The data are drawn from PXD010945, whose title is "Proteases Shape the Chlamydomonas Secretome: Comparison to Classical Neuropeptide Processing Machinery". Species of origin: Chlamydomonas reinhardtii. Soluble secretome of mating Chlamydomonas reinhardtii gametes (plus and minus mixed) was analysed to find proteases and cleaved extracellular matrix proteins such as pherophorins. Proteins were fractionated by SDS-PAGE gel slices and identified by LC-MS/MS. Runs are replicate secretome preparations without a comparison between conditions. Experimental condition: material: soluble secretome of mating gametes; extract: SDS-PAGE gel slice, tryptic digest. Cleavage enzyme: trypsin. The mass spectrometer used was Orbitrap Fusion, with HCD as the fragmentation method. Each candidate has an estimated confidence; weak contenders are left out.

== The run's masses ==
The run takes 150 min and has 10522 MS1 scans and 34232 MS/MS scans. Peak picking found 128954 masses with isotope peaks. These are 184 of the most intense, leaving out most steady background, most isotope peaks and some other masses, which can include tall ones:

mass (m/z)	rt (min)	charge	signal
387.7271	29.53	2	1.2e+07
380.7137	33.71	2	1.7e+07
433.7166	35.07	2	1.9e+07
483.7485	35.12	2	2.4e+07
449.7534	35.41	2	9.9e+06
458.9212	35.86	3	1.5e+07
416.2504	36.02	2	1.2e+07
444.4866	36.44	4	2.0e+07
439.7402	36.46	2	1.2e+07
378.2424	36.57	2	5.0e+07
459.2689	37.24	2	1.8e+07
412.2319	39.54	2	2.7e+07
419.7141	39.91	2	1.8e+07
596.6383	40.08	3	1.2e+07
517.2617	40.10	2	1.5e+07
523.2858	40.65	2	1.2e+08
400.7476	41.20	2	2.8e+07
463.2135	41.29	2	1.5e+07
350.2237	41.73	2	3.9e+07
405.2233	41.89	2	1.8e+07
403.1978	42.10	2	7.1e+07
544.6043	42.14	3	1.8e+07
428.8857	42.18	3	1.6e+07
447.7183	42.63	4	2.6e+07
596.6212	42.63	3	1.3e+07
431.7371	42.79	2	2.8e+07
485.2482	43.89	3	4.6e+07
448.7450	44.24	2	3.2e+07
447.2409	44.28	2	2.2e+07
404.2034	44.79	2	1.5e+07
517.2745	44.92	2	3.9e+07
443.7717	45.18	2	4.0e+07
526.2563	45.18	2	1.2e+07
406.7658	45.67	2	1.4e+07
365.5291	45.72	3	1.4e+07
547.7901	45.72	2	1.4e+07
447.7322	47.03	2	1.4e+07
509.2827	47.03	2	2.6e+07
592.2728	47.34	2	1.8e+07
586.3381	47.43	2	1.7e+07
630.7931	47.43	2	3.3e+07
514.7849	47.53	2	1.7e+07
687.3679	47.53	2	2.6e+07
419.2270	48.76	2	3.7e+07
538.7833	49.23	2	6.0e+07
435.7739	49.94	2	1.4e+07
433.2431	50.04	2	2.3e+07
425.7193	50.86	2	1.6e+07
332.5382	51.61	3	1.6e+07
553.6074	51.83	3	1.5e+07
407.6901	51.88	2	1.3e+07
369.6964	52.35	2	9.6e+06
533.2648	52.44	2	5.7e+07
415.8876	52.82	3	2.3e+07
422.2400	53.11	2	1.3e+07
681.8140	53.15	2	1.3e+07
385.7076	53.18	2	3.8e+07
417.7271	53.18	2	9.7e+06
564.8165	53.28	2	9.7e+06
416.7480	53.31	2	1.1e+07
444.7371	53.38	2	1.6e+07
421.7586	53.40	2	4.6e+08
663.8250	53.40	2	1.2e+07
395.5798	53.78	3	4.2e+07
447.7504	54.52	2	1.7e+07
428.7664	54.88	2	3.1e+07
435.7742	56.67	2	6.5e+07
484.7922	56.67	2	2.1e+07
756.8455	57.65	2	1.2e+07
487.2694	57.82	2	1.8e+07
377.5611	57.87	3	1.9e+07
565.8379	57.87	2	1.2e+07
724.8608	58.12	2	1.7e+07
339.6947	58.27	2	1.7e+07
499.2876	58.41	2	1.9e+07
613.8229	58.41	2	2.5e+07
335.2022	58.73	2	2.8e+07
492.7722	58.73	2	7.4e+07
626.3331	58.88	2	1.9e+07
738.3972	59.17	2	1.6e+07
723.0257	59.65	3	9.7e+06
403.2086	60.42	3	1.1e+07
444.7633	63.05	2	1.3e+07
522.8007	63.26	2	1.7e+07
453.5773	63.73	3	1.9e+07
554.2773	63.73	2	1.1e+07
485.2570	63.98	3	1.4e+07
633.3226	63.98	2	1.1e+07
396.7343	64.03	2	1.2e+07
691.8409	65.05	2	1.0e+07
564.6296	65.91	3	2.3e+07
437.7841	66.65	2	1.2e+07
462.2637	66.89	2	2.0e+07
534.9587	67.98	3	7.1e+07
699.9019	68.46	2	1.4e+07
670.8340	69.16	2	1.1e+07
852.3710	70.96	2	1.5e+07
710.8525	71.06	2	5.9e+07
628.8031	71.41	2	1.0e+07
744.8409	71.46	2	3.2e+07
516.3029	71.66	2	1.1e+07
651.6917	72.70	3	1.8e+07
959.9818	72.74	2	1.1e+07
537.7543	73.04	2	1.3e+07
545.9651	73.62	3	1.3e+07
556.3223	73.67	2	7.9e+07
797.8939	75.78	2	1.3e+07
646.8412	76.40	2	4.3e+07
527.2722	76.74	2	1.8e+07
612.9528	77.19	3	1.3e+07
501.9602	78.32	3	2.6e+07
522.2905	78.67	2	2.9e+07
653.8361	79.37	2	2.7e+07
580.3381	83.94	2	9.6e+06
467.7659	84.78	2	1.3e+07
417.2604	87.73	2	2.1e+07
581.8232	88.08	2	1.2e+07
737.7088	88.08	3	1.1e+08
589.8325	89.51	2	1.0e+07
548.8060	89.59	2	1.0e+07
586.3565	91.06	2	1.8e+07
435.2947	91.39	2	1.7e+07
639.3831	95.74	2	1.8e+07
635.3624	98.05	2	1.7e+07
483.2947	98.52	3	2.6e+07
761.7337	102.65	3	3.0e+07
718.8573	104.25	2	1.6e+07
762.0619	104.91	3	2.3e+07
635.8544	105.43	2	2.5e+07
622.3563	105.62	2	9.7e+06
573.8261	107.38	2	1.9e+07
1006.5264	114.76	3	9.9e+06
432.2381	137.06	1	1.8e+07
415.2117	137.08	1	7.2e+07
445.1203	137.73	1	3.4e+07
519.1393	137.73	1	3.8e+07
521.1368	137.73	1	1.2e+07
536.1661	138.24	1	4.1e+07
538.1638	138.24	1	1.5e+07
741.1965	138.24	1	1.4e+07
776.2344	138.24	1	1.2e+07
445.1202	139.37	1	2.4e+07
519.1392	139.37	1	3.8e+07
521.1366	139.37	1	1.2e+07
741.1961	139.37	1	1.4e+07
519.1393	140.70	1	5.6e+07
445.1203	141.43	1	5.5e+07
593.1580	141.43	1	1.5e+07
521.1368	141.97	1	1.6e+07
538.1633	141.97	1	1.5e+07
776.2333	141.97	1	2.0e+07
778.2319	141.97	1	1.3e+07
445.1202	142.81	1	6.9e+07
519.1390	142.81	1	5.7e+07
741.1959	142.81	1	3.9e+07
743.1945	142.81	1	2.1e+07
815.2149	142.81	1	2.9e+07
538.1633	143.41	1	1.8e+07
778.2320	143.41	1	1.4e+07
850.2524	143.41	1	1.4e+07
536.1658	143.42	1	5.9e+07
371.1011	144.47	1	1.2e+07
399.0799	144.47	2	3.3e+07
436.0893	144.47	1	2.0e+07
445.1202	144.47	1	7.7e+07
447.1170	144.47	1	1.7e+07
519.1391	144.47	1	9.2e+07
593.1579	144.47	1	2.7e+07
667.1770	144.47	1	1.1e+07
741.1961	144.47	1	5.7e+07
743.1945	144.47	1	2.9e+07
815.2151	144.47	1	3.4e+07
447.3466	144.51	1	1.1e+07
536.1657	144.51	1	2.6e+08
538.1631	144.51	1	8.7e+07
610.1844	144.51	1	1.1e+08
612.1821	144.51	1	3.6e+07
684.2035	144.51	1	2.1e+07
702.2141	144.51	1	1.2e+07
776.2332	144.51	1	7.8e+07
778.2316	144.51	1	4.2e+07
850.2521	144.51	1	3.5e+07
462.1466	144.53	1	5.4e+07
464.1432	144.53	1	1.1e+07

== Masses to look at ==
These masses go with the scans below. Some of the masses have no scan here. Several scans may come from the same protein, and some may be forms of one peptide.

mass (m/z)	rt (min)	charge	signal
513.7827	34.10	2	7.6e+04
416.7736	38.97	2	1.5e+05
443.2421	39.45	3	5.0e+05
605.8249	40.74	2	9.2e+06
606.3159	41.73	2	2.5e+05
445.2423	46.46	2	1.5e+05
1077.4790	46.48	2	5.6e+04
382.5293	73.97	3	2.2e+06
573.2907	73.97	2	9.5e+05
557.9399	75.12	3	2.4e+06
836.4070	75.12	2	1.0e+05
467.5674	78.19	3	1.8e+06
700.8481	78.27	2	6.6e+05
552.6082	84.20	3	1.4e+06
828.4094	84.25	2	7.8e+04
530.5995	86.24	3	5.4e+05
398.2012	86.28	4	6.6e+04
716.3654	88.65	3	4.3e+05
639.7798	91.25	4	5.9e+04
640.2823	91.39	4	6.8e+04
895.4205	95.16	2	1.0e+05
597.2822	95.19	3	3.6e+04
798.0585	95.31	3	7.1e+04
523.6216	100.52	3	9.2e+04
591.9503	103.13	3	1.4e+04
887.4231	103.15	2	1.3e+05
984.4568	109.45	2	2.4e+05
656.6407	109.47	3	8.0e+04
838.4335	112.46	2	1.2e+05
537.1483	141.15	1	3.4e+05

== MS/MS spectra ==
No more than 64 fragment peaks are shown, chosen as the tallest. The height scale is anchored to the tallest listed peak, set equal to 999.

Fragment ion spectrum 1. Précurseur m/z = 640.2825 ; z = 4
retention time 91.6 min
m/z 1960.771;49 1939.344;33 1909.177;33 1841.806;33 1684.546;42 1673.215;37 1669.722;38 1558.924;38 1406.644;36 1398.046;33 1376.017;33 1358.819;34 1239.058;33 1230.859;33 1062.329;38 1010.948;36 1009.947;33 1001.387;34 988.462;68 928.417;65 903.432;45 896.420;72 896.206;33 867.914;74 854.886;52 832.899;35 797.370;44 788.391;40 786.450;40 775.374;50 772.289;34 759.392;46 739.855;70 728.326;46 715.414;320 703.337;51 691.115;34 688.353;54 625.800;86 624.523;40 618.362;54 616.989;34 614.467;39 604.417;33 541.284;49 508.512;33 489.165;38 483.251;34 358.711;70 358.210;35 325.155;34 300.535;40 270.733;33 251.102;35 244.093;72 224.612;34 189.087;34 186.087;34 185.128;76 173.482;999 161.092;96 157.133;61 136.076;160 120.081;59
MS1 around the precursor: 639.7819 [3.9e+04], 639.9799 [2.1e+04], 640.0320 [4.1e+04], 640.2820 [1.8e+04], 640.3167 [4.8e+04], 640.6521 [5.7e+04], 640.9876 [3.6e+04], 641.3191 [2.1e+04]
Matched peaks: 136.076 (imm. Y), 161.092 (a(2)), 896.420 (y(15)-CH4SO 2+), 928.417 (y(15) 2+), 120.081 (imm. F), 854.886 (y(14) 2+), 797.370 (y(13) 2+), 189.087 (b(2)), 1009.947 (y(16) 2+)
Best candidate: TSADYYFDSYSHFGIHEEM(+15.99)LK at M+2 (80%)

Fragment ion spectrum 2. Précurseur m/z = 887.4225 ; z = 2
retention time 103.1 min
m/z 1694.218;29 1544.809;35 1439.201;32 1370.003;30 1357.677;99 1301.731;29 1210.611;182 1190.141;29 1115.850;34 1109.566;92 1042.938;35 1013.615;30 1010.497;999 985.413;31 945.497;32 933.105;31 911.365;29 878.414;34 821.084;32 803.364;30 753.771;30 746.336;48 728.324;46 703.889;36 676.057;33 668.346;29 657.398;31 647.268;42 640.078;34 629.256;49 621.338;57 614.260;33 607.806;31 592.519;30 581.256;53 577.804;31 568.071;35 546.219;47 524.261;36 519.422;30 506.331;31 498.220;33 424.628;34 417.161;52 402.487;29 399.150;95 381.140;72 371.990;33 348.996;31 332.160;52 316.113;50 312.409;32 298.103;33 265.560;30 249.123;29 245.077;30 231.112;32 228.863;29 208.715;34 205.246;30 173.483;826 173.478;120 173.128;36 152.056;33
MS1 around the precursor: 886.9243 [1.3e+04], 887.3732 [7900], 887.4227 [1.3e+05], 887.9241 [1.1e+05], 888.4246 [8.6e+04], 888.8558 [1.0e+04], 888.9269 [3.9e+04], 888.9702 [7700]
Matched peaks: 1010.497 (y(8)), 1210.611 (y(10)), 1357.677 (y(11)), 399.150 (b(4)-H2O), 1109.566 (y(9)), 621.338 (y(5)), 417.161 (b(4)), 316.113 (b(3)), 746.336 (b(7)-H2O), 546.219 (b(5)-H2O), 647.268 (b(6)-H2O), 878.414 (p-H2O 2+), 298.103 (b(3)-H2O), 231.112 (TF-H2O internal), 245.077 (b(2)), 249.123 (TF internal)
Best candidate: EDATFTVPYELTMTR (99%)

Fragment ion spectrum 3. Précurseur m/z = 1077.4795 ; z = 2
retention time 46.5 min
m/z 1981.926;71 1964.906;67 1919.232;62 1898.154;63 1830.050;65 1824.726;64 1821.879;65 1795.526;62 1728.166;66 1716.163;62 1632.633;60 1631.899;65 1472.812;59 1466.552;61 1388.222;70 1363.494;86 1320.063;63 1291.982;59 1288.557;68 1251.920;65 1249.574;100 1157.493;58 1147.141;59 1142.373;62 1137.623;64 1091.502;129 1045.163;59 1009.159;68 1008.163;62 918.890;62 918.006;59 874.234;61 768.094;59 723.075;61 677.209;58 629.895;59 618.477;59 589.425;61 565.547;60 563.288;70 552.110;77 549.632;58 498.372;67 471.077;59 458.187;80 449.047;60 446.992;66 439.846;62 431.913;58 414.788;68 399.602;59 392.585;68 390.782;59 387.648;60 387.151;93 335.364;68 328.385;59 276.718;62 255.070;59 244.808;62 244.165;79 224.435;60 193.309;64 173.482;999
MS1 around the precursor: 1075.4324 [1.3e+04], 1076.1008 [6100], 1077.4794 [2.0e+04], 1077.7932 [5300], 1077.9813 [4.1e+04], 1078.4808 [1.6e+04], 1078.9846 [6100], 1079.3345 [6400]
Matched peaks: 1091.502 (y(11)), 1249.574 (y(13)), 387.151 (b(4)), 458.187 (b(5)), 244.165 (y(2))
Best candidate: (+42.01)-ASEGASSSSVASPSESGGM(+15.99)SVPK (60%)

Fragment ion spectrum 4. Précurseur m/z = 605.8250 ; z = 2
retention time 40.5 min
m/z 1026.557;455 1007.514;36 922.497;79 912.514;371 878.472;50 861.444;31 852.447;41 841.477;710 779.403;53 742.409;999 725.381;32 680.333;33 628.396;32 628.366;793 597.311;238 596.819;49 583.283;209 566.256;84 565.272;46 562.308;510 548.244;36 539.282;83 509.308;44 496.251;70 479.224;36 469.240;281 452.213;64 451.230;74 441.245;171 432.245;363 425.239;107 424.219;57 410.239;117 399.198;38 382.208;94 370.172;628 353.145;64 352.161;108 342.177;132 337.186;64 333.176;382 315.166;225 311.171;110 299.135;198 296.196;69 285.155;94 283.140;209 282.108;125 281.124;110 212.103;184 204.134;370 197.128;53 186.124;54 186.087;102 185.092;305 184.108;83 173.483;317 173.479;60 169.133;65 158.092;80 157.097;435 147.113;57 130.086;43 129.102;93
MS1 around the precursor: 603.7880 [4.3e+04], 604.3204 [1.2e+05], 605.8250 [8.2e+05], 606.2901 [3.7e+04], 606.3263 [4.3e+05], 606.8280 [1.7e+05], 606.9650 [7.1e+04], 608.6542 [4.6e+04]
Matched peaks: 742.409 (y(7)), 628.366 (y(6)), 841.477 (y(8)), 370.172 (b(4)), 562.308 (y(11) 2+), 1026.557 (y(10)), 157.097 (a(2)), 333.176 (y(3)), 912.514 (y(9)), 204.134 (y(2)), 432.245 (y(4)), 185.092 (b(2)), 469.240 (b(5)), 597.311 (p-NH3 2+), 315.166 (y(3)-H2O), 583.283 (b(6)), 283.140 (PNA internal), 299.135 (b(3)), 212.103 (PN internal), 441.245 (a(5)), 342.177 (a(4)), 282.108 (b(3)-NH3), 410.239 (VNPV internal), 281.124 (b(3)-H2O), 311.171 (VNP internal), 352.161 (b(4)-H2O), 425.239 (PVVE internal), 186.087 (NA internal), 382.208 (PNAV internal), 285.155 (NAV internal), 129.102 (y(1)-H2O), 566.256 (b(6)-NH3), 184.108 (PN-CO internal), 158.092 (NA-CO internal), 451.230 (b(5)-H2O), 496.251 (PNAVN internal), 296.196 (PVV internal), 169.133 (PV-CO internal), 452.213 (b(5)-NH3), 353.145 (b(4)-NH3), 147.113 (y(1)), 186.124 (y(2)-H2O), 197.128 (PV internal), 779.403 (b(8)), 878.472 (b(9)), 596.819 (p-H2O 2+), 565.272 (b(6)-H2O), 130.086 (y(1)-NH3), 399.198 (NAVN internal), 1007.514 (b(10)), 680.333 (b(7)), 725.381 (y(7)-NH3), 861.444 (b(9)-NH3)
Best candidate: SPNAVNPVVEGK (99%)

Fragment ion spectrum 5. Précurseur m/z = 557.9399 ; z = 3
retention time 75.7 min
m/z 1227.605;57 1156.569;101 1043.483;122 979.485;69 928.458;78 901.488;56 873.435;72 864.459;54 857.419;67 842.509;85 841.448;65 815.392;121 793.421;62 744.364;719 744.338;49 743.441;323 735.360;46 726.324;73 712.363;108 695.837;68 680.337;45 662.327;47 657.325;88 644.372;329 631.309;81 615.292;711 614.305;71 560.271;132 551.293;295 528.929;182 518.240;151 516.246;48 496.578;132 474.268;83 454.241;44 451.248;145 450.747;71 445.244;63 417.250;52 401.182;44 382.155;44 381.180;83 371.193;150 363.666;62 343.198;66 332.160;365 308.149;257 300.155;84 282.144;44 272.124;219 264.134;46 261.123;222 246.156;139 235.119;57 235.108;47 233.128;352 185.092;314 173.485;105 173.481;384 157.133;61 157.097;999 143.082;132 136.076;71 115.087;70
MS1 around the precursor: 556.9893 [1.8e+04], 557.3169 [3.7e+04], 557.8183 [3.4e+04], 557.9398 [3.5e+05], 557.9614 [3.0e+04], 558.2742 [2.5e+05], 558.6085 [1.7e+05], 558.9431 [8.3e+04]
Matched peaks: 157.097 (a(2)), 744.364 (b(7)), 615.292 (y(5)), 332.160 (PYA internal), 233.128 (PY-CO internal), 185.092 (b(2)), 551.293 (y(5)-CH4SO), 308.149 (y(5) 2+), 261.123 (PY internal), 528.929 (y(14) 3+), 518.240 (y(4)), 371.193 (ALDA internal), 496.578 (y(13) 3+), 560.271 (PYALD internal), 1043.483 (y(9)), 815.392 (b(8)), 1156.569 (y(10)), 657.325 (PPYALD internal), 300.155 (ALD internal), 381.180 (y(3)), 631.309 (PYALDA internal), 928.458 (y(8)), 726.324 (y(6)-H2O), 136.076 (imm. Y), 614.305 (y(11) 2+), 979.485 (y(9)-CH4SO), 695.837 (y(12) 2+), 857.419 (y(7)), 445.244 (PYAL internal), 363.666 (y(6)-H2O 2+), 793.421 (y(7)-CH4SO), 1227.605 (y(11)), 235.119 (PH internal), 864.459 (y(8)-CH4SO), 744.338 (y(6)), 516.246 (b(5)), 235.108 (YA internal), 264.134 (b(3)-H2O), 735.360 (y(13)-H2O 2+), 680.337 (y(6)-CH4SO), 382.155 (PHM(+15.99) internal), 282.144 (b(3)), 454.241 (y(4)-CH4SO)
Best candidate: SPPYALDALEPHM(+15.99)SK (99%)

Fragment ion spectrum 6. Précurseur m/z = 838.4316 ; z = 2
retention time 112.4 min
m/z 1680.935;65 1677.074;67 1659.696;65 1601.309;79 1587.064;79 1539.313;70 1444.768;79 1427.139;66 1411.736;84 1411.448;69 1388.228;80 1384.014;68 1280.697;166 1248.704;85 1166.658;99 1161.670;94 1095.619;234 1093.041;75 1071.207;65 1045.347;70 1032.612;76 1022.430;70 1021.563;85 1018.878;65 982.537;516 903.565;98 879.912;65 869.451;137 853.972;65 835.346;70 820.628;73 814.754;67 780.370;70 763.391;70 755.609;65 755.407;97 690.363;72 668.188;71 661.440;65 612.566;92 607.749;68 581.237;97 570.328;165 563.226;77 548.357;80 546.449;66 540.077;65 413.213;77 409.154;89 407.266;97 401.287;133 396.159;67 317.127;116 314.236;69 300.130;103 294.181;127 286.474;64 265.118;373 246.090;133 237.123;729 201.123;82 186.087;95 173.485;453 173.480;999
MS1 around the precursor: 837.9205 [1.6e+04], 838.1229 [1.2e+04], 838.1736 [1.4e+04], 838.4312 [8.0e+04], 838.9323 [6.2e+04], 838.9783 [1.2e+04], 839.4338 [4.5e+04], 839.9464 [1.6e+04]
Matched peaks: 237.123 (a(2)), 982.537 (y(8)), 265.118 (b(2)), 1095.619 (y(9)), 1280.697 (y(11)), 570.328 (y(4)), 869.451 (y(7)), 294.181 (y(2)), 317.127 (MNA internal), 300.130 (NNA internal), 1166.658 (y(10)), 407.266 (y(3)), 581.237 (b(5)), 755.407 (y(6)), 409.154 (YMN internal), 1411.736 (y(12)), 413.213 (LNNA internal), 563.226 (b(5)-H2O), 396.159 (b(3))
Best candidate: TYMNAILNNAYLFK (99%)

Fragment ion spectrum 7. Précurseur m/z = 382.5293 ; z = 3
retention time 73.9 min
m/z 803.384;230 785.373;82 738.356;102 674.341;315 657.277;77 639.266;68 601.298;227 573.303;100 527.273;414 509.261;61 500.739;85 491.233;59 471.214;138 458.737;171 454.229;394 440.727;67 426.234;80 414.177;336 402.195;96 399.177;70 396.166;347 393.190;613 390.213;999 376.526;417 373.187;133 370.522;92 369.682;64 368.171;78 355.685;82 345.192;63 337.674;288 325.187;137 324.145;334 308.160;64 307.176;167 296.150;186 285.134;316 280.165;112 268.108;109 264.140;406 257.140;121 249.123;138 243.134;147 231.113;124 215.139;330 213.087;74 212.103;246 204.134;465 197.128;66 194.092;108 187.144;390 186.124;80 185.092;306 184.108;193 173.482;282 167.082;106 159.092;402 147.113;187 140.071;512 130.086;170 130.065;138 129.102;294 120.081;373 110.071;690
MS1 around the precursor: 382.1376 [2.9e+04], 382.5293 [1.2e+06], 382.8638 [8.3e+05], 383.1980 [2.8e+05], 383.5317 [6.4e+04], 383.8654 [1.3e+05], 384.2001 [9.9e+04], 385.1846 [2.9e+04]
Matched peaks: 390.213 (y(3)), 110.071 (imm. H), 393.190 (y(6)-H2O 2+), 204.134 (y(2)), 376.526 (p-H2O 3+), 527.273 (y(4)), 264.140 (y(4) 2+), 159.092 (imm. W), 454.229 (b(4)-H2O), 187.144 (TL-CO internal), 120.081 (imm. F), 396.166 (EFH-H2O internal), 414.177 (EFH internal), 324.145 (HW internal), 215.139 (TL internal), 285.134 (FH internal), 674.341 (y(5)), 129.102 (y(1)-H2O), 337.674 (y(5) 2+), 212.103 (b(2)-H2O), 803.384 (y(6)), 601.298 (b(5)-H2O), 147.113 (y(1)), 296.150 (HW-CO internal), 458.737 (y(7) 2+), 130.086 (y(1)-NH3), 243.134 (LE internal), 471.214 (FHW internal), 325.187 (b(3)-H2O), 373.187 (y(3)-NH3), 257.140 (FH-CO internal), 738.356 (b(6)-H2O), 402.195 (y(6) 2+), 785.373 (y(6)-H2O), 186.124 (y(2)-H2O), 213.087 (b(2)-NH3), 197.128 (TL-H2O internal), 369.682 (b(6)-H2O 2+), 509.261 (y(8) 2+), 491.233 (b(8)-H2O 2+)
Best candidate: QTLEFHWGK (99%)

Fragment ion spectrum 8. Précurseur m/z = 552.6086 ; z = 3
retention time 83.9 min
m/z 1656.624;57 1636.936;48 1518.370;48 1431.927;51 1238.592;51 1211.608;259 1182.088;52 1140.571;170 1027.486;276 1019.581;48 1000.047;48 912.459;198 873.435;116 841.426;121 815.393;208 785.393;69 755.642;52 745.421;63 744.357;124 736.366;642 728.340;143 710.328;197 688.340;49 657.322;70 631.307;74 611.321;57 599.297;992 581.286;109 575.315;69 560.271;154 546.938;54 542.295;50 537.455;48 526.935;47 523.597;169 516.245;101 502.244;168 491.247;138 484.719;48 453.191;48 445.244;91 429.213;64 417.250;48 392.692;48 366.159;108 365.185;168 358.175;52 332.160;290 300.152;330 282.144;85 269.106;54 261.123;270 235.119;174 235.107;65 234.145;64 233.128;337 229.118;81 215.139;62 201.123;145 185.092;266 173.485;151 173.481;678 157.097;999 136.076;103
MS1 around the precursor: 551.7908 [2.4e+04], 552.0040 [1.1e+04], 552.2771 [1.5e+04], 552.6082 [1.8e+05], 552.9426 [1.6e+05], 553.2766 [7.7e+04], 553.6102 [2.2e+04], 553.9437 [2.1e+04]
Relative to scan 5, the neutral mass is about 15.99 Da lighter. Recurring here: scan 5's b(2), b(3), b(5), b(7) and b(8). Moved by the same mass, divided by the ion's charge: scan 5's y(3) to 365.185, y(4) to 502.244, y(5) to 599.297, y(5) 2+ to 300.152, y(6) to 728.340.
Matched peaks: 157.097 (a(2)), 599.297 (y(5)), 736.366 (y(13) 2+), 233.128 (PY-CO internal), 300.152 (y(5) 2+), 332.160 (PYA internal), 1027.486 (y(9)), 261.123 (PY internal), 185.092 (b(2)), 1211.608 (y(11)), 815.393 (b(8)), 912.459 (y(8)), 710.328 (y(6)-H2O), 235.119 (PH internal), 1140.571 (y(10)), 523.597 (y(14) 3+), 365.185 (y(3)), 502.244 (y(4)), 560.271 (PYALD internal), 201.123 (LD-CO internal), 728.340 (y(6)), 491.247 (y(13) 3+), 744.357 (b(7)), 841.426 (y(7)), 581.286 (y(5)-H2O), 366.159 (PHM internal), 136.076 (imm. Y), 516.245 (b(5)), 445.244 (PYAL internal), 282.144 (b(3)), 229.118 (LD internal), 631.307 (PYALDA internal), 657.322 (PPYALD internal), 235.107 (YA internal), 234.145 (y(2)), 429.213 (PPYA internal), 611.321 (b(6)-H2O), 269.106 (HM internal), 358.175 (PPY internal), 542.295 (PPYAL internal), 453.191 (PHMS internal)
Best candidate: SPPYALDALEPHMSK (99%)

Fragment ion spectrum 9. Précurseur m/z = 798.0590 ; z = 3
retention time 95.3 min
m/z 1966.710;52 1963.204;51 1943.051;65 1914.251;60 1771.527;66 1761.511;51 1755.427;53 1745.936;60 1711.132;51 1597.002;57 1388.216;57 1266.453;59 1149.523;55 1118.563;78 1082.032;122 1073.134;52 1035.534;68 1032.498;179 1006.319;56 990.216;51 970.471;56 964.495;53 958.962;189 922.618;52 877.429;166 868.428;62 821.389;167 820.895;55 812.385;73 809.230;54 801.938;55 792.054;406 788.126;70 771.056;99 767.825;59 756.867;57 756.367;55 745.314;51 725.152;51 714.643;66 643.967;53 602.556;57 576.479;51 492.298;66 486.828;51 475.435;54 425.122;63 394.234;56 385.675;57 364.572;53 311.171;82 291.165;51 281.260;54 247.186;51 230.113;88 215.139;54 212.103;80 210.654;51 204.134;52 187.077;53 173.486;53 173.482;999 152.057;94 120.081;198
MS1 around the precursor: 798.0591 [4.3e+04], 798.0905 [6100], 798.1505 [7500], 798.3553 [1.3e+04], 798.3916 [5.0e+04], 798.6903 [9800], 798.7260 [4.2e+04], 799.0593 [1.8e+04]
Matched peaks: 792.054 (p-H2O 3+), 120.081 (imm. F), 958.962 (y(17) 2+), 1032.498 (y(18) 2+), 877.429 (y(16) 2+), 1082.032 (y(19) 2+), 230.113 (b(2)), 311.171 (b(3)-H2O), 212.103 (b(2)-H2O), 1118.563 (y(11)-CH4SO), 1035.534 (y(10)), 868.428 (y(16)-H2O 2+), 756.867 (y(14) 2+ M+1), 820.895 (y(15) 2+), 756.367 (y(14) 2+), 964.495 (y(9)), 204.134 (y(2)), 291.165 (y(3))
Best candidate: QTVFYLEDTLM(+15.99)ASKDETISGK (99%)

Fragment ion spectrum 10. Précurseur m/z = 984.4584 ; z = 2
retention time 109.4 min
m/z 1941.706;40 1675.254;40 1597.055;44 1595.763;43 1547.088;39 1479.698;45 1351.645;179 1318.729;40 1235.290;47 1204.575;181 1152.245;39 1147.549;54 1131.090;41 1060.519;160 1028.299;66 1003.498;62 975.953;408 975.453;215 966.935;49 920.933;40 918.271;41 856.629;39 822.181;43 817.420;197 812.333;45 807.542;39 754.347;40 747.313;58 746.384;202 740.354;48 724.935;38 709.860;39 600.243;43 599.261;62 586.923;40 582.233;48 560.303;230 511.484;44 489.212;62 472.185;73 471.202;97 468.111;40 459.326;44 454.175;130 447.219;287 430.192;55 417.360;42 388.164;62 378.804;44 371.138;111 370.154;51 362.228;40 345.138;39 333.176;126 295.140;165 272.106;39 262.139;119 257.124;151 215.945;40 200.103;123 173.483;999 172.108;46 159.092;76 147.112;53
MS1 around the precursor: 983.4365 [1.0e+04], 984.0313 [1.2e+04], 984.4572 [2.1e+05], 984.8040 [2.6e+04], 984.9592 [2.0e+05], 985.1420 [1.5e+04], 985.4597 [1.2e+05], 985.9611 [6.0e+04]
Matched peaks: 975.953 (p-H2O 2+ M+1), 447.219 (y(4)), 560.303 (y(5)), 975.453 (p-H2O 2+), 746.384 (y(6)), 817.420 (y(7)), 1204.575 (y(11)), 1351.645 (y(12)), 1060.519 (y(9)), 257.124 (b(3)), 333.176 (y(3)), 200.103 (b(2)), 262.139 (y(2)), 371.138 (b(4)-NH3), 471.202 (b(5)-H2O), 159.092 (imm. W), 472.185 (b(5)-NH3), 489.212 (b(5)), 388.164 (b(4)), 1003.498 (y(8)), 599.261 (b(6)-H2O), 747.313 (b(7)-NH3), 430.192 (y(4)-NH3), 1147.549 (y(10)), 147.112 (y(1)), 370.154 (b(4)-H2O), 740.354 (y(13) 2+), 172.108 (a(2)), 1479.698 (y(13)), 600.243 (b(6)-NH3)
Best candidate: QAGMTQFGSGWAWLNADK (99%)

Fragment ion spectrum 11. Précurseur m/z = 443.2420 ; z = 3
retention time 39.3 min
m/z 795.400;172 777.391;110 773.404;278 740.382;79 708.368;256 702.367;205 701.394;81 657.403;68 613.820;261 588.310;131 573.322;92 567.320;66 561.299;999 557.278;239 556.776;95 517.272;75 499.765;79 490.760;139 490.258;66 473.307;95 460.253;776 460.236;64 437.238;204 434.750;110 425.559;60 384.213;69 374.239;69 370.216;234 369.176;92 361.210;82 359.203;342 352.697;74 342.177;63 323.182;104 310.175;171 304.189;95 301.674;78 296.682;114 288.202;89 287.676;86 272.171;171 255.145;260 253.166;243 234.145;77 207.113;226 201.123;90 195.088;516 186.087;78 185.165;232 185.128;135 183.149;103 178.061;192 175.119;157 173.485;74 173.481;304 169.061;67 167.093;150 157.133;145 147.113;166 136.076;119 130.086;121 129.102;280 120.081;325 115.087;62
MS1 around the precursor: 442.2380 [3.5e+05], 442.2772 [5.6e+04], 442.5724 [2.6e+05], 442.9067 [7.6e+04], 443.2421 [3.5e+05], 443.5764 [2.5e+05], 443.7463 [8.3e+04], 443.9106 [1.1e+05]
Matched peaks: 561.299 (y(5)), 460.253 (y(4)), 195.088 (b(2)), 359.203 (y(3)), 120.081 (imm. F), 255.145 (y(2)-NH3), 708.368 (y(6)), 437.238 (p-H2O 3+), 795.400 (y(7)), 272.171 (y(2)), 175.119 (y(1)), 167.093 (a(2)), 777.391 (y(7)-H2O), 323.182 (b(3)), 201.123 (LS internal), 301.674 (b(6)-H2O 2+), 384.213 (b(7) 2+), 567.320 (y(10) 2+), 342.177 (y(3)-NH3)
Best candidate: GHKPLSFTTSPR (99%)

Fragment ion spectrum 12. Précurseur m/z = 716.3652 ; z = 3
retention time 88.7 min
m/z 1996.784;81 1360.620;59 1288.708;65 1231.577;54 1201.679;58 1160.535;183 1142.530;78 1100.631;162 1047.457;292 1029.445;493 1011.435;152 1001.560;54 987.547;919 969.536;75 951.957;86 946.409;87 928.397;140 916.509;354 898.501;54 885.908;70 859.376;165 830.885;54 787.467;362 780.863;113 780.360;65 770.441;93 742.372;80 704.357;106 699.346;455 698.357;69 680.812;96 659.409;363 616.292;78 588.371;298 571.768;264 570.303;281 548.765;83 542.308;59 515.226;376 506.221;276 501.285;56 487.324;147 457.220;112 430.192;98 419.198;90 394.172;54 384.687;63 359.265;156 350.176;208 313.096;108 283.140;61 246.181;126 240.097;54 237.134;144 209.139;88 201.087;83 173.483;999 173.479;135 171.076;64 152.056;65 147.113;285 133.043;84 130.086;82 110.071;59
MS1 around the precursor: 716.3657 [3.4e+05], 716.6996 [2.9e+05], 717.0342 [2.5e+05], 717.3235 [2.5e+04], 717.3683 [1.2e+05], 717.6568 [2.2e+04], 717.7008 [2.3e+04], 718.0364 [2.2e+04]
Matched peaks: 987.547 (y(9)), 1029.445 (b(9)-H2O), 699.346 (b(6)), 515.226 (b(9)-H2O 2+), 659.409 (y(6)), 787.467 (y(7)), 916.509 (y(8)), 588.371 (y(5)), 1047.457 (b(9)), 147.113 (y(1)), 570.303 (b(5)), 571.768 (b(10)-H2O 2+), 350.176 (b(6) 2+), 1160.535 (b(10)), 859.376 (b(7)), 1100.631 (y(10)), 359.265 (y(3)), 487.324 (y(4)), 237.134 (b(2)), 928.397 (b(8)-H2O), 246.181 (y(2)), 780.863 (b(14) 2+ M+1), 457.220 (b(4)), 430.192 (b(7) 2+), 680.812 (b(12) 2+), 770.441 (y(7)-NH3), 209.139 (a(2)), 946.409 (b(8)), 133.043 (imm. C(cam)), 201.087 (AE internal), 130.086 (y(1)-NH3), 1142.530 (b(10)-H2O), 616.292 (b(11) 2+), 969.536 (y(9)-H2O), 885.908 (b(16)-H2O 2+), 780.360 (b(14) 2+), 1288.708 (y(12)), 1360.620 (b(12)), 542.308 (y(10)-NH3 2+), 110.071 (imm. H), 1201.679 (y(11)), 830.885 (b(15) 2+), 898.501 (y(8)-H2O), 1231.577 (b(11))
Best candidate: HVYGIEC(+57.02)STIAEQATQIVK (99%)

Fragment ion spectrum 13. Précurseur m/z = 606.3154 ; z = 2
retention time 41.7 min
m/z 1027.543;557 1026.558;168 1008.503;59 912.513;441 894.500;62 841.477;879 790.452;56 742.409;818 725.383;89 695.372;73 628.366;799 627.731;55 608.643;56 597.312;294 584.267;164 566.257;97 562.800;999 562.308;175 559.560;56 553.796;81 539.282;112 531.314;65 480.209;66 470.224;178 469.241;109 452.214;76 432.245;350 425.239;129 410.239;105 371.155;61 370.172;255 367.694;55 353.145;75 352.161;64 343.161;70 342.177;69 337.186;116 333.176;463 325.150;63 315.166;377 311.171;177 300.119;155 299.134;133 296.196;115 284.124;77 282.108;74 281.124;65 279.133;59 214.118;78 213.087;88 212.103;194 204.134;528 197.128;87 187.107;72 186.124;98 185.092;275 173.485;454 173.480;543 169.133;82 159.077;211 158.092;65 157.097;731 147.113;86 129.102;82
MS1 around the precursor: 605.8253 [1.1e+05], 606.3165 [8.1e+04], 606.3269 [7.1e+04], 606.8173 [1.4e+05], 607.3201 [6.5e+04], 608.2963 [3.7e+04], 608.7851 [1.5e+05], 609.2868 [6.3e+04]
Against scan 4, the neutral mass is about 0.98 Da heavier. Recurring here: scan 4's y(1), y(2), y(3), y(4), y(6), y(7), y(8) and y(9). Shifted by that mass: scan 4's b(3) to 300.119, b(4) to 371.155, b(5) to 470.224, b(6) to 584.267, b(10) to 1008.503.
Matched peaks: 562.800 (y(11) 2+), 841.477 (y(8)), 742.409 (y(7)), 628.366 (y(6)), 157.097 (a(2)), 1027.543 (y(10)), 204.134 (y(2)), 333.176 (y(3)), 912.513 (y(9)), 315.166 (y(3)-H2O), 432.245 (y(4)), 597.312 (p-H2O 2+), 185.092 (b(2)), 212.103 (NP internal), 470.224 (b(5)), 311.171 (VNP internal), 584.267 (b(6)), 300.119 (b(3)), 425.239 (PVVE internal), 296.196 (PVV internal), 410.239 (VNPV internal), 186.124 (y(2)-H2O), 566.257 (b(6)-H2O), 725.383 (y(7)-NH3), 213.087 (PN(+0.98) internal), 197.128 (PV internal), 147.113 (y(1)), 129.102 (y(1)-H2O), 169.133 (PV-CO internal), 553.796 (y(11)-H2O 2+), 214.118 (VN internal), 284.124 (PN(+0.98)A internal), 452.214 (b(5)-H2O), 353.145 (b(4)-H2O), 282.108 (b(3)-H2O), 187.107 (y(2)-NH3), 343.161 (a(4)), 531.314 (y(5)), 894.500 (y(9)-H2O), 371.155 (b(4)), 1008.503 (b(10))
Best candidate: SPN(+0.98)AVNPVVEGK (99%)

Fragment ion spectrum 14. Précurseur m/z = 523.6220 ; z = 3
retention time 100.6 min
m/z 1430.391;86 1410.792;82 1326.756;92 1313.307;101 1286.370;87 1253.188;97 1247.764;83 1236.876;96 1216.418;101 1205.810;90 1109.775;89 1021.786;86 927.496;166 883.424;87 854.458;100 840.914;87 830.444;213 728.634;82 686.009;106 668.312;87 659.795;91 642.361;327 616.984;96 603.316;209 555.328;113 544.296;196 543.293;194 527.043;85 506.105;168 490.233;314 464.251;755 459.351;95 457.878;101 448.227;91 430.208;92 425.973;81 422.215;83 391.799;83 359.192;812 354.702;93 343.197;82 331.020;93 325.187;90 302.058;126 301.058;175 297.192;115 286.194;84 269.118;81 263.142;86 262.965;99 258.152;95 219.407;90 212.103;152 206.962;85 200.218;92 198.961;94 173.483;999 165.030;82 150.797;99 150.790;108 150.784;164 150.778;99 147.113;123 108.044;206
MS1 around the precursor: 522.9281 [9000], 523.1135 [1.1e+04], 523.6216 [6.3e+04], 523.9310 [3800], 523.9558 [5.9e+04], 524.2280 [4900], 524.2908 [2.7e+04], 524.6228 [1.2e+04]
Matched peaks: 359.192 (y(3)), 464.251 (y(9) 2+), 642.361 (b(5)), 490.233 (y(4)), 830.444 (y(8)), 603.316 (y(5)), 543.293 (b(4)), 927.496 (y(9)), 212.103 (PGG internal), 147.113 (y(1)), 430.208 (b(3)), 325.187 (PGGI internal), 263.142 (b(4)-H2O 2+)
Best candidate: DKWLVPGGIIMPDK (99%)

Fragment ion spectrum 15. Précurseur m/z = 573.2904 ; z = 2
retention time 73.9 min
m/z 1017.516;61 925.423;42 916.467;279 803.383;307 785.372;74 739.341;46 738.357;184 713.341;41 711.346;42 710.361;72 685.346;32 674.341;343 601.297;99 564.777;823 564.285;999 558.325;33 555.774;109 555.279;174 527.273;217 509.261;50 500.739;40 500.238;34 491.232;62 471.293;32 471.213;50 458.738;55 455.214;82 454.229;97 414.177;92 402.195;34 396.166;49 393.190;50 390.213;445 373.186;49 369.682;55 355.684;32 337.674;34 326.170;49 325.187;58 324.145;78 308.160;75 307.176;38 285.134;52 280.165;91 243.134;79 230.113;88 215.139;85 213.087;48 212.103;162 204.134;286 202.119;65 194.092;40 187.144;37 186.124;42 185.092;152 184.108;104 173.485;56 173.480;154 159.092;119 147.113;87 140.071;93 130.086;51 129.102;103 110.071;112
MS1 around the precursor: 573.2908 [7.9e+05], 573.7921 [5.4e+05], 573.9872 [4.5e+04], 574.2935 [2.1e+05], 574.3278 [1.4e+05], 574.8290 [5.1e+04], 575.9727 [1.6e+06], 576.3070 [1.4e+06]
Same neutral mass as scan 7, at another charge and at about the same time. Shared peaks include that scan's y(3), y(4), y(5), y(5) 2+, y(6), y(6) 2+, y(7) 2+ and y(8) 2+.
Matched peaks: 564.285 (p-H2O 2+), 564.777 (p-NH3 2+), 390.213 (y(3)), 674.341 (y(5)), 803.383 (y(6)), 204.134 (y(2)), 916.467 (y(7)), 527.273 (y(4)), 738.357 (b(6)-H2O), 212.103 (b(2)-H2O), 159.092 (imm. W), 110.071 (imm. H), 129.102 (y(1)-H2O), 601.297 (b(5)-H2O), 454.229 (b(4)-H2O), 414.177 (EFH internal), 230.113 (b(2)), 147.113 (y(1)), 215.139 (TL internal), 455.214 (b(4)-NH3), 243.134 (LE internal), 324.145 (HW internal), 785.372 (y(6)-H2O), 202.119 (a(2)), 491.232 (b(8)-H2O 2+), 1017.516 (y(8)), 325.187 (b(3)-H2O), 458.738 (y(7) 2+), 369.682 (b(6)-H2O 2+), 285.134 (FH internal), 130.086 (y(1)-NH3), 393.190 (y(6)-H2O 2+), 509.261 (y(8) 2+), 471.213 (FHW internal), 373.186 (y(3)-NH3), 326.170 (b(3)-NH3), 396.166 (EFH-H2O internal), 213.087 (b(2)-NH3), 739.341 (b(6)-NH3), 186.124 (y(2)-H2O), 925.423 (b(7)-NH3), 500.739 (b(8) 2+ M+1), 187.144 (TL-CO internal), 402.195 (y(6) 2+), 337.674 (y(5) 2+), 500.238 (b(8) 2+)
Best candidate: QTLEFHWGK (99%)

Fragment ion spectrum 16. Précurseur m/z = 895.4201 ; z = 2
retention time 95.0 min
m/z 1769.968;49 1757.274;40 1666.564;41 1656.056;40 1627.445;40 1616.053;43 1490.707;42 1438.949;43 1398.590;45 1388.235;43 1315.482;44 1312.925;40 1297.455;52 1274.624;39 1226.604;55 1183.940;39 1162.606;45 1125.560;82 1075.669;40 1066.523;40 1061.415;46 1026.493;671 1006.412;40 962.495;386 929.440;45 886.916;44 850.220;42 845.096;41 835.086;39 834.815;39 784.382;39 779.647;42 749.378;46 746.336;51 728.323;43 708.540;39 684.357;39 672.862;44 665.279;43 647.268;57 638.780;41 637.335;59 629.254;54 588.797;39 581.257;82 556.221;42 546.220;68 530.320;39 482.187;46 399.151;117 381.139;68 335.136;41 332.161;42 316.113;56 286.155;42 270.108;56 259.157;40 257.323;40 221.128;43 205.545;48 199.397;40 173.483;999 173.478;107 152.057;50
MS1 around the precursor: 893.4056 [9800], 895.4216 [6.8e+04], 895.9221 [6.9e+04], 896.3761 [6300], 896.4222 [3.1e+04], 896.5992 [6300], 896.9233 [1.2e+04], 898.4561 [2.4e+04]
Relative to scan 2, this peptide measures about 16.00 Da heavier. Recurring here: scan 2's b(3). Moved by the same mass: that scan's y(5) to 637.335, y(8) to 1026.493, y(9) to 1125.560, y(10) to 1226.604.
Matched peaks: 1026.493 (y(8)), 962.495 (y(8)-CH4SO), 399.151 (b(4)-H2O), 1125.560 (y(9)), 546.220 (b(5)-H2O), 637.335 (y(5)), 647.268 (b(6)-H2O), 316.113 (b(3)), 1226.604 (y(10)), 746.336 (b(7)-H2O), 1162.606 (y(10)-CH4SO), 929.440 (y(7)), 665.279 (b(6))
Best candidate: EDATFTVPYELTM(+15.99)TR (90%)

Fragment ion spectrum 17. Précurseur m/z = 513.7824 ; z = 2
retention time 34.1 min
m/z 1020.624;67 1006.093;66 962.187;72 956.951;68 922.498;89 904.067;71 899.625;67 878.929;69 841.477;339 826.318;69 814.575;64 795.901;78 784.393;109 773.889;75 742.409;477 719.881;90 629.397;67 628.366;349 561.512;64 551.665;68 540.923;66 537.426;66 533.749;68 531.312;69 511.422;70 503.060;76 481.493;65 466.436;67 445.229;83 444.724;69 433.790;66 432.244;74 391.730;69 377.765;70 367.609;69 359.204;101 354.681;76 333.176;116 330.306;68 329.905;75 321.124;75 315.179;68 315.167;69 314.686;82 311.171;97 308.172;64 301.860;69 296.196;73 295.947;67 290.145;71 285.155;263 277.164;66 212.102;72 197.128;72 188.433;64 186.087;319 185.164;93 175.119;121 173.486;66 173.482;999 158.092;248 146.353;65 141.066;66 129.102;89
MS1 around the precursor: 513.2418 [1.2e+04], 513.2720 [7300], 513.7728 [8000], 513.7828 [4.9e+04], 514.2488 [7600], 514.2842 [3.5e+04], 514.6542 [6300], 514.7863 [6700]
Against scan 4, the neutral mass is about 184.09 Da lighter. Shared peaks include that scan's y(3), y(4), y(6), y(7) and y(8). Shifted by that mass: scan 4's b(4) to 186.087 (b(2) here), b(5) to 285.155 (b(3) here).
Matched peaks: 742.409 (y(7)), 628.366 (y(6)), 841.477 (y(8)), 186.087 (b(2)), 285.155 (b(3)), 158.092 (a(2)), 333.176 (y(3)), 311.171 (VNP internal), 129.102 (y(1)-H2O), 314.686 (y(6) 2+), 432.244 (y(4)), 296.196 (PVV internal), 315.167 (y(3)-H2O), 531.312 (y(5))
Best candidate: NAVNPVVEGK (99%)

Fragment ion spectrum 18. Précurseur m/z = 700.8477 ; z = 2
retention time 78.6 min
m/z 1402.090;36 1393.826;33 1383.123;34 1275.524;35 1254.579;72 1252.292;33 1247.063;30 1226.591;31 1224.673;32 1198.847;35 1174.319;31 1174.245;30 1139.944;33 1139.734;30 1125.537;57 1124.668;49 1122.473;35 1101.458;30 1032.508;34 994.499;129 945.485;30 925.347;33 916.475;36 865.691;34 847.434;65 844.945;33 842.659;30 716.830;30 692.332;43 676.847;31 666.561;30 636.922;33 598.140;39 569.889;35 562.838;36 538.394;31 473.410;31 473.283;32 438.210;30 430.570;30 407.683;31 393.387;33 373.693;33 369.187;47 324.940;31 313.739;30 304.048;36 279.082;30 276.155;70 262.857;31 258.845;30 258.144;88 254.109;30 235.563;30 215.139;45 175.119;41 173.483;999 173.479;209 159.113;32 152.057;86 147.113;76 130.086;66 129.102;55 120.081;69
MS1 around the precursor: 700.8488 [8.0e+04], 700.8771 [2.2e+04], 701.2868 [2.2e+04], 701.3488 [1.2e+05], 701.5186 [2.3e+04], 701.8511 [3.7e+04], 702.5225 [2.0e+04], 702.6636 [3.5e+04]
Matched peaks: 994.499 (b(8)), 258.144 (y(2)-H2O), 147.113 (y(1)), 1254.579 (b(10)), 276.155 (y(2)), 120.081 (imm. F), 130.086 (y(1)-NH3), 847.434 (b(7)), 1125.537 (b(9)), 129.102 (y(1)-H2O), 369.187 (b(3)), 692.332 (p-NH3 2+), 1032.508 (y(8)), 373.693 (b(6) 2+), 1226.591 (a(10))
Best candidate: RPDYITTFMEK (99%)

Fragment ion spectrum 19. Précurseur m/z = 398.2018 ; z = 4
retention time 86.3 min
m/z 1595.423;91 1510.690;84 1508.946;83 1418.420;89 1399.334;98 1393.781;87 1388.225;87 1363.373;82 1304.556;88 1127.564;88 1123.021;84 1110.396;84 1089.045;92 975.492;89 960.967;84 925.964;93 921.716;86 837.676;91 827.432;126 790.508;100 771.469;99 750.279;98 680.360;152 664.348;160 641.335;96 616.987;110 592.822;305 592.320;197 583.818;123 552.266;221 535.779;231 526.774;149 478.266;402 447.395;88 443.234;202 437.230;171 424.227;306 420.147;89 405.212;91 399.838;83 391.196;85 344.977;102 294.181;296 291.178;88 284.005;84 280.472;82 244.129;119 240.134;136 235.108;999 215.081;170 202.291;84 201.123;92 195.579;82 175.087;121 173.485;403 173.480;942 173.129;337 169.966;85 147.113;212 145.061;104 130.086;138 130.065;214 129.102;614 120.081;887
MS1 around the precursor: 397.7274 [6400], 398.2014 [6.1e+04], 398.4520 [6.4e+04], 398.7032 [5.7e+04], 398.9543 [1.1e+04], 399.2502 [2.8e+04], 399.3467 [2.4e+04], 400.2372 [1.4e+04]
Matched peaks: 235.108 (a(2)), 120.081 (imm. F), 129.102 (y(1)-H2O), 478.266 (y(7) 2+), 173.129 (SL-CO internal), 424.227 (y(10) 3+), 294.181 (y(2)), 535.779 (y(8) 2+), 552.266 (y(4)), 147.113 (y(1)), 443.234 (y(11) 3+), 592.320 (y(9) 2+), 664.348 (y(11) 2+), 680.360 (y(5)), 526.774 (y(8)-H2O 2+), 130.086 (y(1)-NH3), 827.432 (y(6)), 244.129 (DK internal), 145.061 (GS internal), 201.123 (SL internal), 405.212 (y(3)-H2O), 391.196 (DKF internal)
Best candidate: DFGSLDKFKEEFK (99%)

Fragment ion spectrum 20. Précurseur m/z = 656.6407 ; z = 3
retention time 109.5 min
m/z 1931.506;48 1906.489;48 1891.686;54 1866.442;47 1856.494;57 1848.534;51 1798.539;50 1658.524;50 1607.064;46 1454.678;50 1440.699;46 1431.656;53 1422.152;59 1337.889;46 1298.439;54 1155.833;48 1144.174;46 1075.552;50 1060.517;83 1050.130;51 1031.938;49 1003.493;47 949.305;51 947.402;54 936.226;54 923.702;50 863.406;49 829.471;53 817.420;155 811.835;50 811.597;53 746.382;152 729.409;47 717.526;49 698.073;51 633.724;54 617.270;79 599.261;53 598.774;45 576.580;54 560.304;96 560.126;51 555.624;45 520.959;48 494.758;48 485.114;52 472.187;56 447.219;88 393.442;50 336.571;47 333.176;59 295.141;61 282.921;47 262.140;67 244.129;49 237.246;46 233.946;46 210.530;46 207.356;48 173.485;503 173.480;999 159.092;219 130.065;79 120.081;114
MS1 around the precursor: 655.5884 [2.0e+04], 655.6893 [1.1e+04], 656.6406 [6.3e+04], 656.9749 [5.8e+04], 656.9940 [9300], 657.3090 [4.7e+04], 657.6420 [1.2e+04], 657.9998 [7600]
Same neutral mass as scan 10, in a different charge state and at about the same time. Recurring here: that scan's y(2), y(3), y(4), y(5), y(6), y(7), y(8) and y(9).
Matched peaks: 159.092 (imm. W), 817.420 (y(7)), 746.382 (y(6)), 120.081 (imm. F), 560.304 (y(5)), 447.219 (y(4)), 1060.517 (y(9)), 617.270 (b(6)), 262.140 (y(2)), 333.176 (y(3)), 472.187 (b(5)-NH3), 947.402 (b(10)-H2O), 599.261 (b(6)-H2O), 244.129 (y(2)-H2O), 1003.493 (y(8))
Best candidate: QAGMTQFGSGWAWLNADK (99%)

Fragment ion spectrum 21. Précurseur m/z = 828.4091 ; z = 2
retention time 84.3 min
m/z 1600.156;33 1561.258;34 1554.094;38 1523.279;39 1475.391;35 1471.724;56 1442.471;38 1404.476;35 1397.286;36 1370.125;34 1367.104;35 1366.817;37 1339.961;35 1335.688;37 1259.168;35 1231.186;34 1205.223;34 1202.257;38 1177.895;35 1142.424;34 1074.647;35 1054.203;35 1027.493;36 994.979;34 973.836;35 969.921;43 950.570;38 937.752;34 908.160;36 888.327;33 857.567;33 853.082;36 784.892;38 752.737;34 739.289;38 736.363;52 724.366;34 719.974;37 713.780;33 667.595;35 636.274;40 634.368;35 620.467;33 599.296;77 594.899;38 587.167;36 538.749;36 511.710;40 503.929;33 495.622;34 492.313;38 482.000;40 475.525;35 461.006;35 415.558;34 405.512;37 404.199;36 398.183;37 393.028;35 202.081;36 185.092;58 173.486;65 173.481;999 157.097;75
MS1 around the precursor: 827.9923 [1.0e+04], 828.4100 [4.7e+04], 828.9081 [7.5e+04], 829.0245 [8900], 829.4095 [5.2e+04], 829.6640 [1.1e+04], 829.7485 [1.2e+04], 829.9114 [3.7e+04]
The same neutral mass as scan 8, at another charge and at about the same time. Recurring here: scan 8's b(2), y(5), y(9) and y(13) 2+.
Matched peaks: 599.296 (y(5)), 157.097 (a(2)), 185.092 (b(2)), 1471.724 (y(13)), 736.363 (y(13) 2+), 784.892 (y(14) 2+), 1027.493 (y(9))
Best candidate: SPPYALDALEPHMSK (90%)

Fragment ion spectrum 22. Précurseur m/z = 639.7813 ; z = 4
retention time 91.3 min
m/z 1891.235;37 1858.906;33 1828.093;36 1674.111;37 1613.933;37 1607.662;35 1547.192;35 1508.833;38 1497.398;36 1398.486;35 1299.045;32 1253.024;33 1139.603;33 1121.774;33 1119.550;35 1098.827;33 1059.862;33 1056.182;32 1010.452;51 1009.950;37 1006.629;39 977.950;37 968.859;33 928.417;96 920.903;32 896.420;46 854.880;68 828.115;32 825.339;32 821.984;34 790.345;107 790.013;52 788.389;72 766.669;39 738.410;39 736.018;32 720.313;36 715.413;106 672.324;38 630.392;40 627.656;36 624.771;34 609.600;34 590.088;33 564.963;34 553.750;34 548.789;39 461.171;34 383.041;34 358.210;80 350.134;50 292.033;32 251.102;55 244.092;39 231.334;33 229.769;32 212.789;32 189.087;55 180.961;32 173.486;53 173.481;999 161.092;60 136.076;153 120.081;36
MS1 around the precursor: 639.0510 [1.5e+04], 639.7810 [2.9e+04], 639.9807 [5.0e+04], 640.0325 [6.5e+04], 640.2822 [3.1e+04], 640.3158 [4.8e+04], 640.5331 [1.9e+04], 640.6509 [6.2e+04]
Matched peaks: 136.076 (imm. Y), 790.345 (y(19) 3+ M+1), 928.417 (y(15) 2+), 854.880 (y(14) 2+), 161.092 (a(2)), 189.087 (b(2)), 790.013 (y(19) 3+), 1010.452 (y(16) 2+ M+1), 896.420 (y(15)-CH4SO 2+), 672.324 (y(11) 2+), 1009.950 (y(16) 2+), 977.950 (y(16)-CH4SO 2+), 120.081 (imm. F), 1119.550 (y(9))
Best candidate: TSADYYFDSYSHFGIHEEM(+15.99)LK (90%)

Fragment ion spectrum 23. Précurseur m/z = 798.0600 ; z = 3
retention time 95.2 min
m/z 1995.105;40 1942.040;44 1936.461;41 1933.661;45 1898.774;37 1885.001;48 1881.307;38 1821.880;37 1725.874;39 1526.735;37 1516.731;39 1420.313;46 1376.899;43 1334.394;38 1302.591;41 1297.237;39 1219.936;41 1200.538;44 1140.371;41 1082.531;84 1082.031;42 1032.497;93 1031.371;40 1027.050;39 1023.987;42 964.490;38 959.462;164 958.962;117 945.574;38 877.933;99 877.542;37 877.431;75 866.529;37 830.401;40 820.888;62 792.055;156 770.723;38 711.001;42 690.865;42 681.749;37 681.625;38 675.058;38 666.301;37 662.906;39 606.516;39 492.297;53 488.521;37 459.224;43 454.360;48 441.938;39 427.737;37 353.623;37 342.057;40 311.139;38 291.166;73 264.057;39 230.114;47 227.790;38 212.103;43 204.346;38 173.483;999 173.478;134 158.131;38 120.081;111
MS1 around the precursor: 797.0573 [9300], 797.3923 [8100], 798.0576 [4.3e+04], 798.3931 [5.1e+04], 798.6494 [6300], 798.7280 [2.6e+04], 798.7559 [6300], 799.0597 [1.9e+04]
Same precursor as scan 9 and at about the same time. Shared peaks include that scan's b(2), y(3), y(9), y(15) 2+, y(16) 2+, y(17) 2+, y(18) 2+ and y(19) 2+.
Matched peaks: 959.462 (y(17) 2+ M+1), 792.055 (p-H2O 3+), 958.962 (y(17) 2+), 120.081 (imm. F), 877.933 (y(16) 2+ M+1), 1032.497 (y(18) 2+), 1082.531 (y(19) 2+ M+1), 877.431 (y(16) 2+), 291.166 (y(3)), 820.888 (y(15) 2+), 230.114 (b(2)), 212.103 (b(2)-H2O), 459.224 (b(4)-NH3), 1082.031 (y(19) 2+), 1023.987 (y(18)-NH3 2+), 964.490 (y(9))
Best candidate: QTVFYLEDTLM(+15.99)ASKDETISGK (90%)

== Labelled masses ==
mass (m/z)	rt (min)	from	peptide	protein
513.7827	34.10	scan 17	NAVNPVVEGK	Superoxide dismutase (Q42683)
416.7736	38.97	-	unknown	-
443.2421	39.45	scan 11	GHKPLSFTTSPR	PRMT1
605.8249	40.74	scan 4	SPNAVNPVVEGK	Superoxide dismutase (Q42683)
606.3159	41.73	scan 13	SPN(+0.98)AVNPVVEGK	Superoxide dismutase (Q42683)
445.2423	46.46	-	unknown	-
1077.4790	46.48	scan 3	(+42.01)-ASEGASSSSVASPSESGGM(+15.99)SVPK (uncertain)	Prefoldin subunit 3 (A8HXD3), if the peptide is right
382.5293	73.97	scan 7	QTLEFHWGK	Superoxide dismutase (Q42683)
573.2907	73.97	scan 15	QTLEFHWGK	Superoxide dismutase (Q42683)
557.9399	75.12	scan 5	SPPYALDALEPHM(+15.99)SK	Superoxide dismutase (Q42683)
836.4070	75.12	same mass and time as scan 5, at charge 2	SPPYALDALEPHM(+15.99)SK	Superoxide dismutase (Q42683)
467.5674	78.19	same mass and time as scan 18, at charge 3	RPDYITTFMEK	Superoxide dismutase (Q42683)
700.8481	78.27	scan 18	RPDYITTFMEK	Superoxide dismutase (Q42683)
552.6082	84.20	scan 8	SPPYALDALEPHMSK	Superoxide dismutase (Q42683)
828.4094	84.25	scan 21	SPPYALDALEPHMSK	Superoxide dismutase (Q42683)
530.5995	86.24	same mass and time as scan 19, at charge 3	DFGSLDKFKEEFK	Superoxide dismutase (Q42683)
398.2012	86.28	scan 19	DFGSLDKFKEEFK	Superoxide dismutase (Q42683)
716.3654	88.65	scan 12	HVYGIEC(+57.02)STIAEQATQIVK	PRMT1
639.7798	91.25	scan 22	TSADYYFDSYSHFGIHEEM(+15.99)LK	PRMT1
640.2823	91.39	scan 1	TSADYYFDSYSHFGIHEEM(+15.99)LK at M+2 (uncertain)	PRMT1, if the peptide is right
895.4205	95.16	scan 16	EDATFTVPYELTM(+15.99)TR	PRMT1
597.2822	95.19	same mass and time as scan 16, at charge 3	EDATFTVPYELTM(+15.99)TR	PRMT1
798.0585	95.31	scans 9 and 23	QTVFYLEDTLM(+15.99)ASKDETISGK	PRMT1
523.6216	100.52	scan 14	DKWLVPGGIIMPDK	PRMT1
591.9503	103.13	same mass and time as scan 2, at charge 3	EDATFTVPYELTMTR	PRMT1
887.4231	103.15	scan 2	EDATFTVPYELTMTR	PRMT1
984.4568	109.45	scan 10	QAGMTQFGSGWAWLNADK	Superoxide dismutase (Q42683)
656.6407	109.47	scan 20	QAGMTQFGSGWAWLNADK	Superoxide dismutase (Q42683)
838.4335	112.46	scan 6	TYMNAILNNAYLFK	PRMT1
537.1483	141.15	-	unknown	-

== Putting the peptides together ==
- Scans 2, 6, 9, 11, 12, 14, 16, 22 and 23: 7 peptides of Protein arginine N-methyltransferase 1 (PRMT1, A8IEF3). These scans cover residues 22-42, 49-62, 87-105, 156-169, 237-251, 269-280 and 288-308 of its 345 residues. Scan 1 may belong here too.
- Scans 4, 5, 7, 8, 10, 13, 15, 17, 18, 19, 20 and 21: 7 peptides of Superoxide dismutase (Q42683). These scans cover residues 39-62, 137-167, 176-187 and 208-218 of its 234 residues.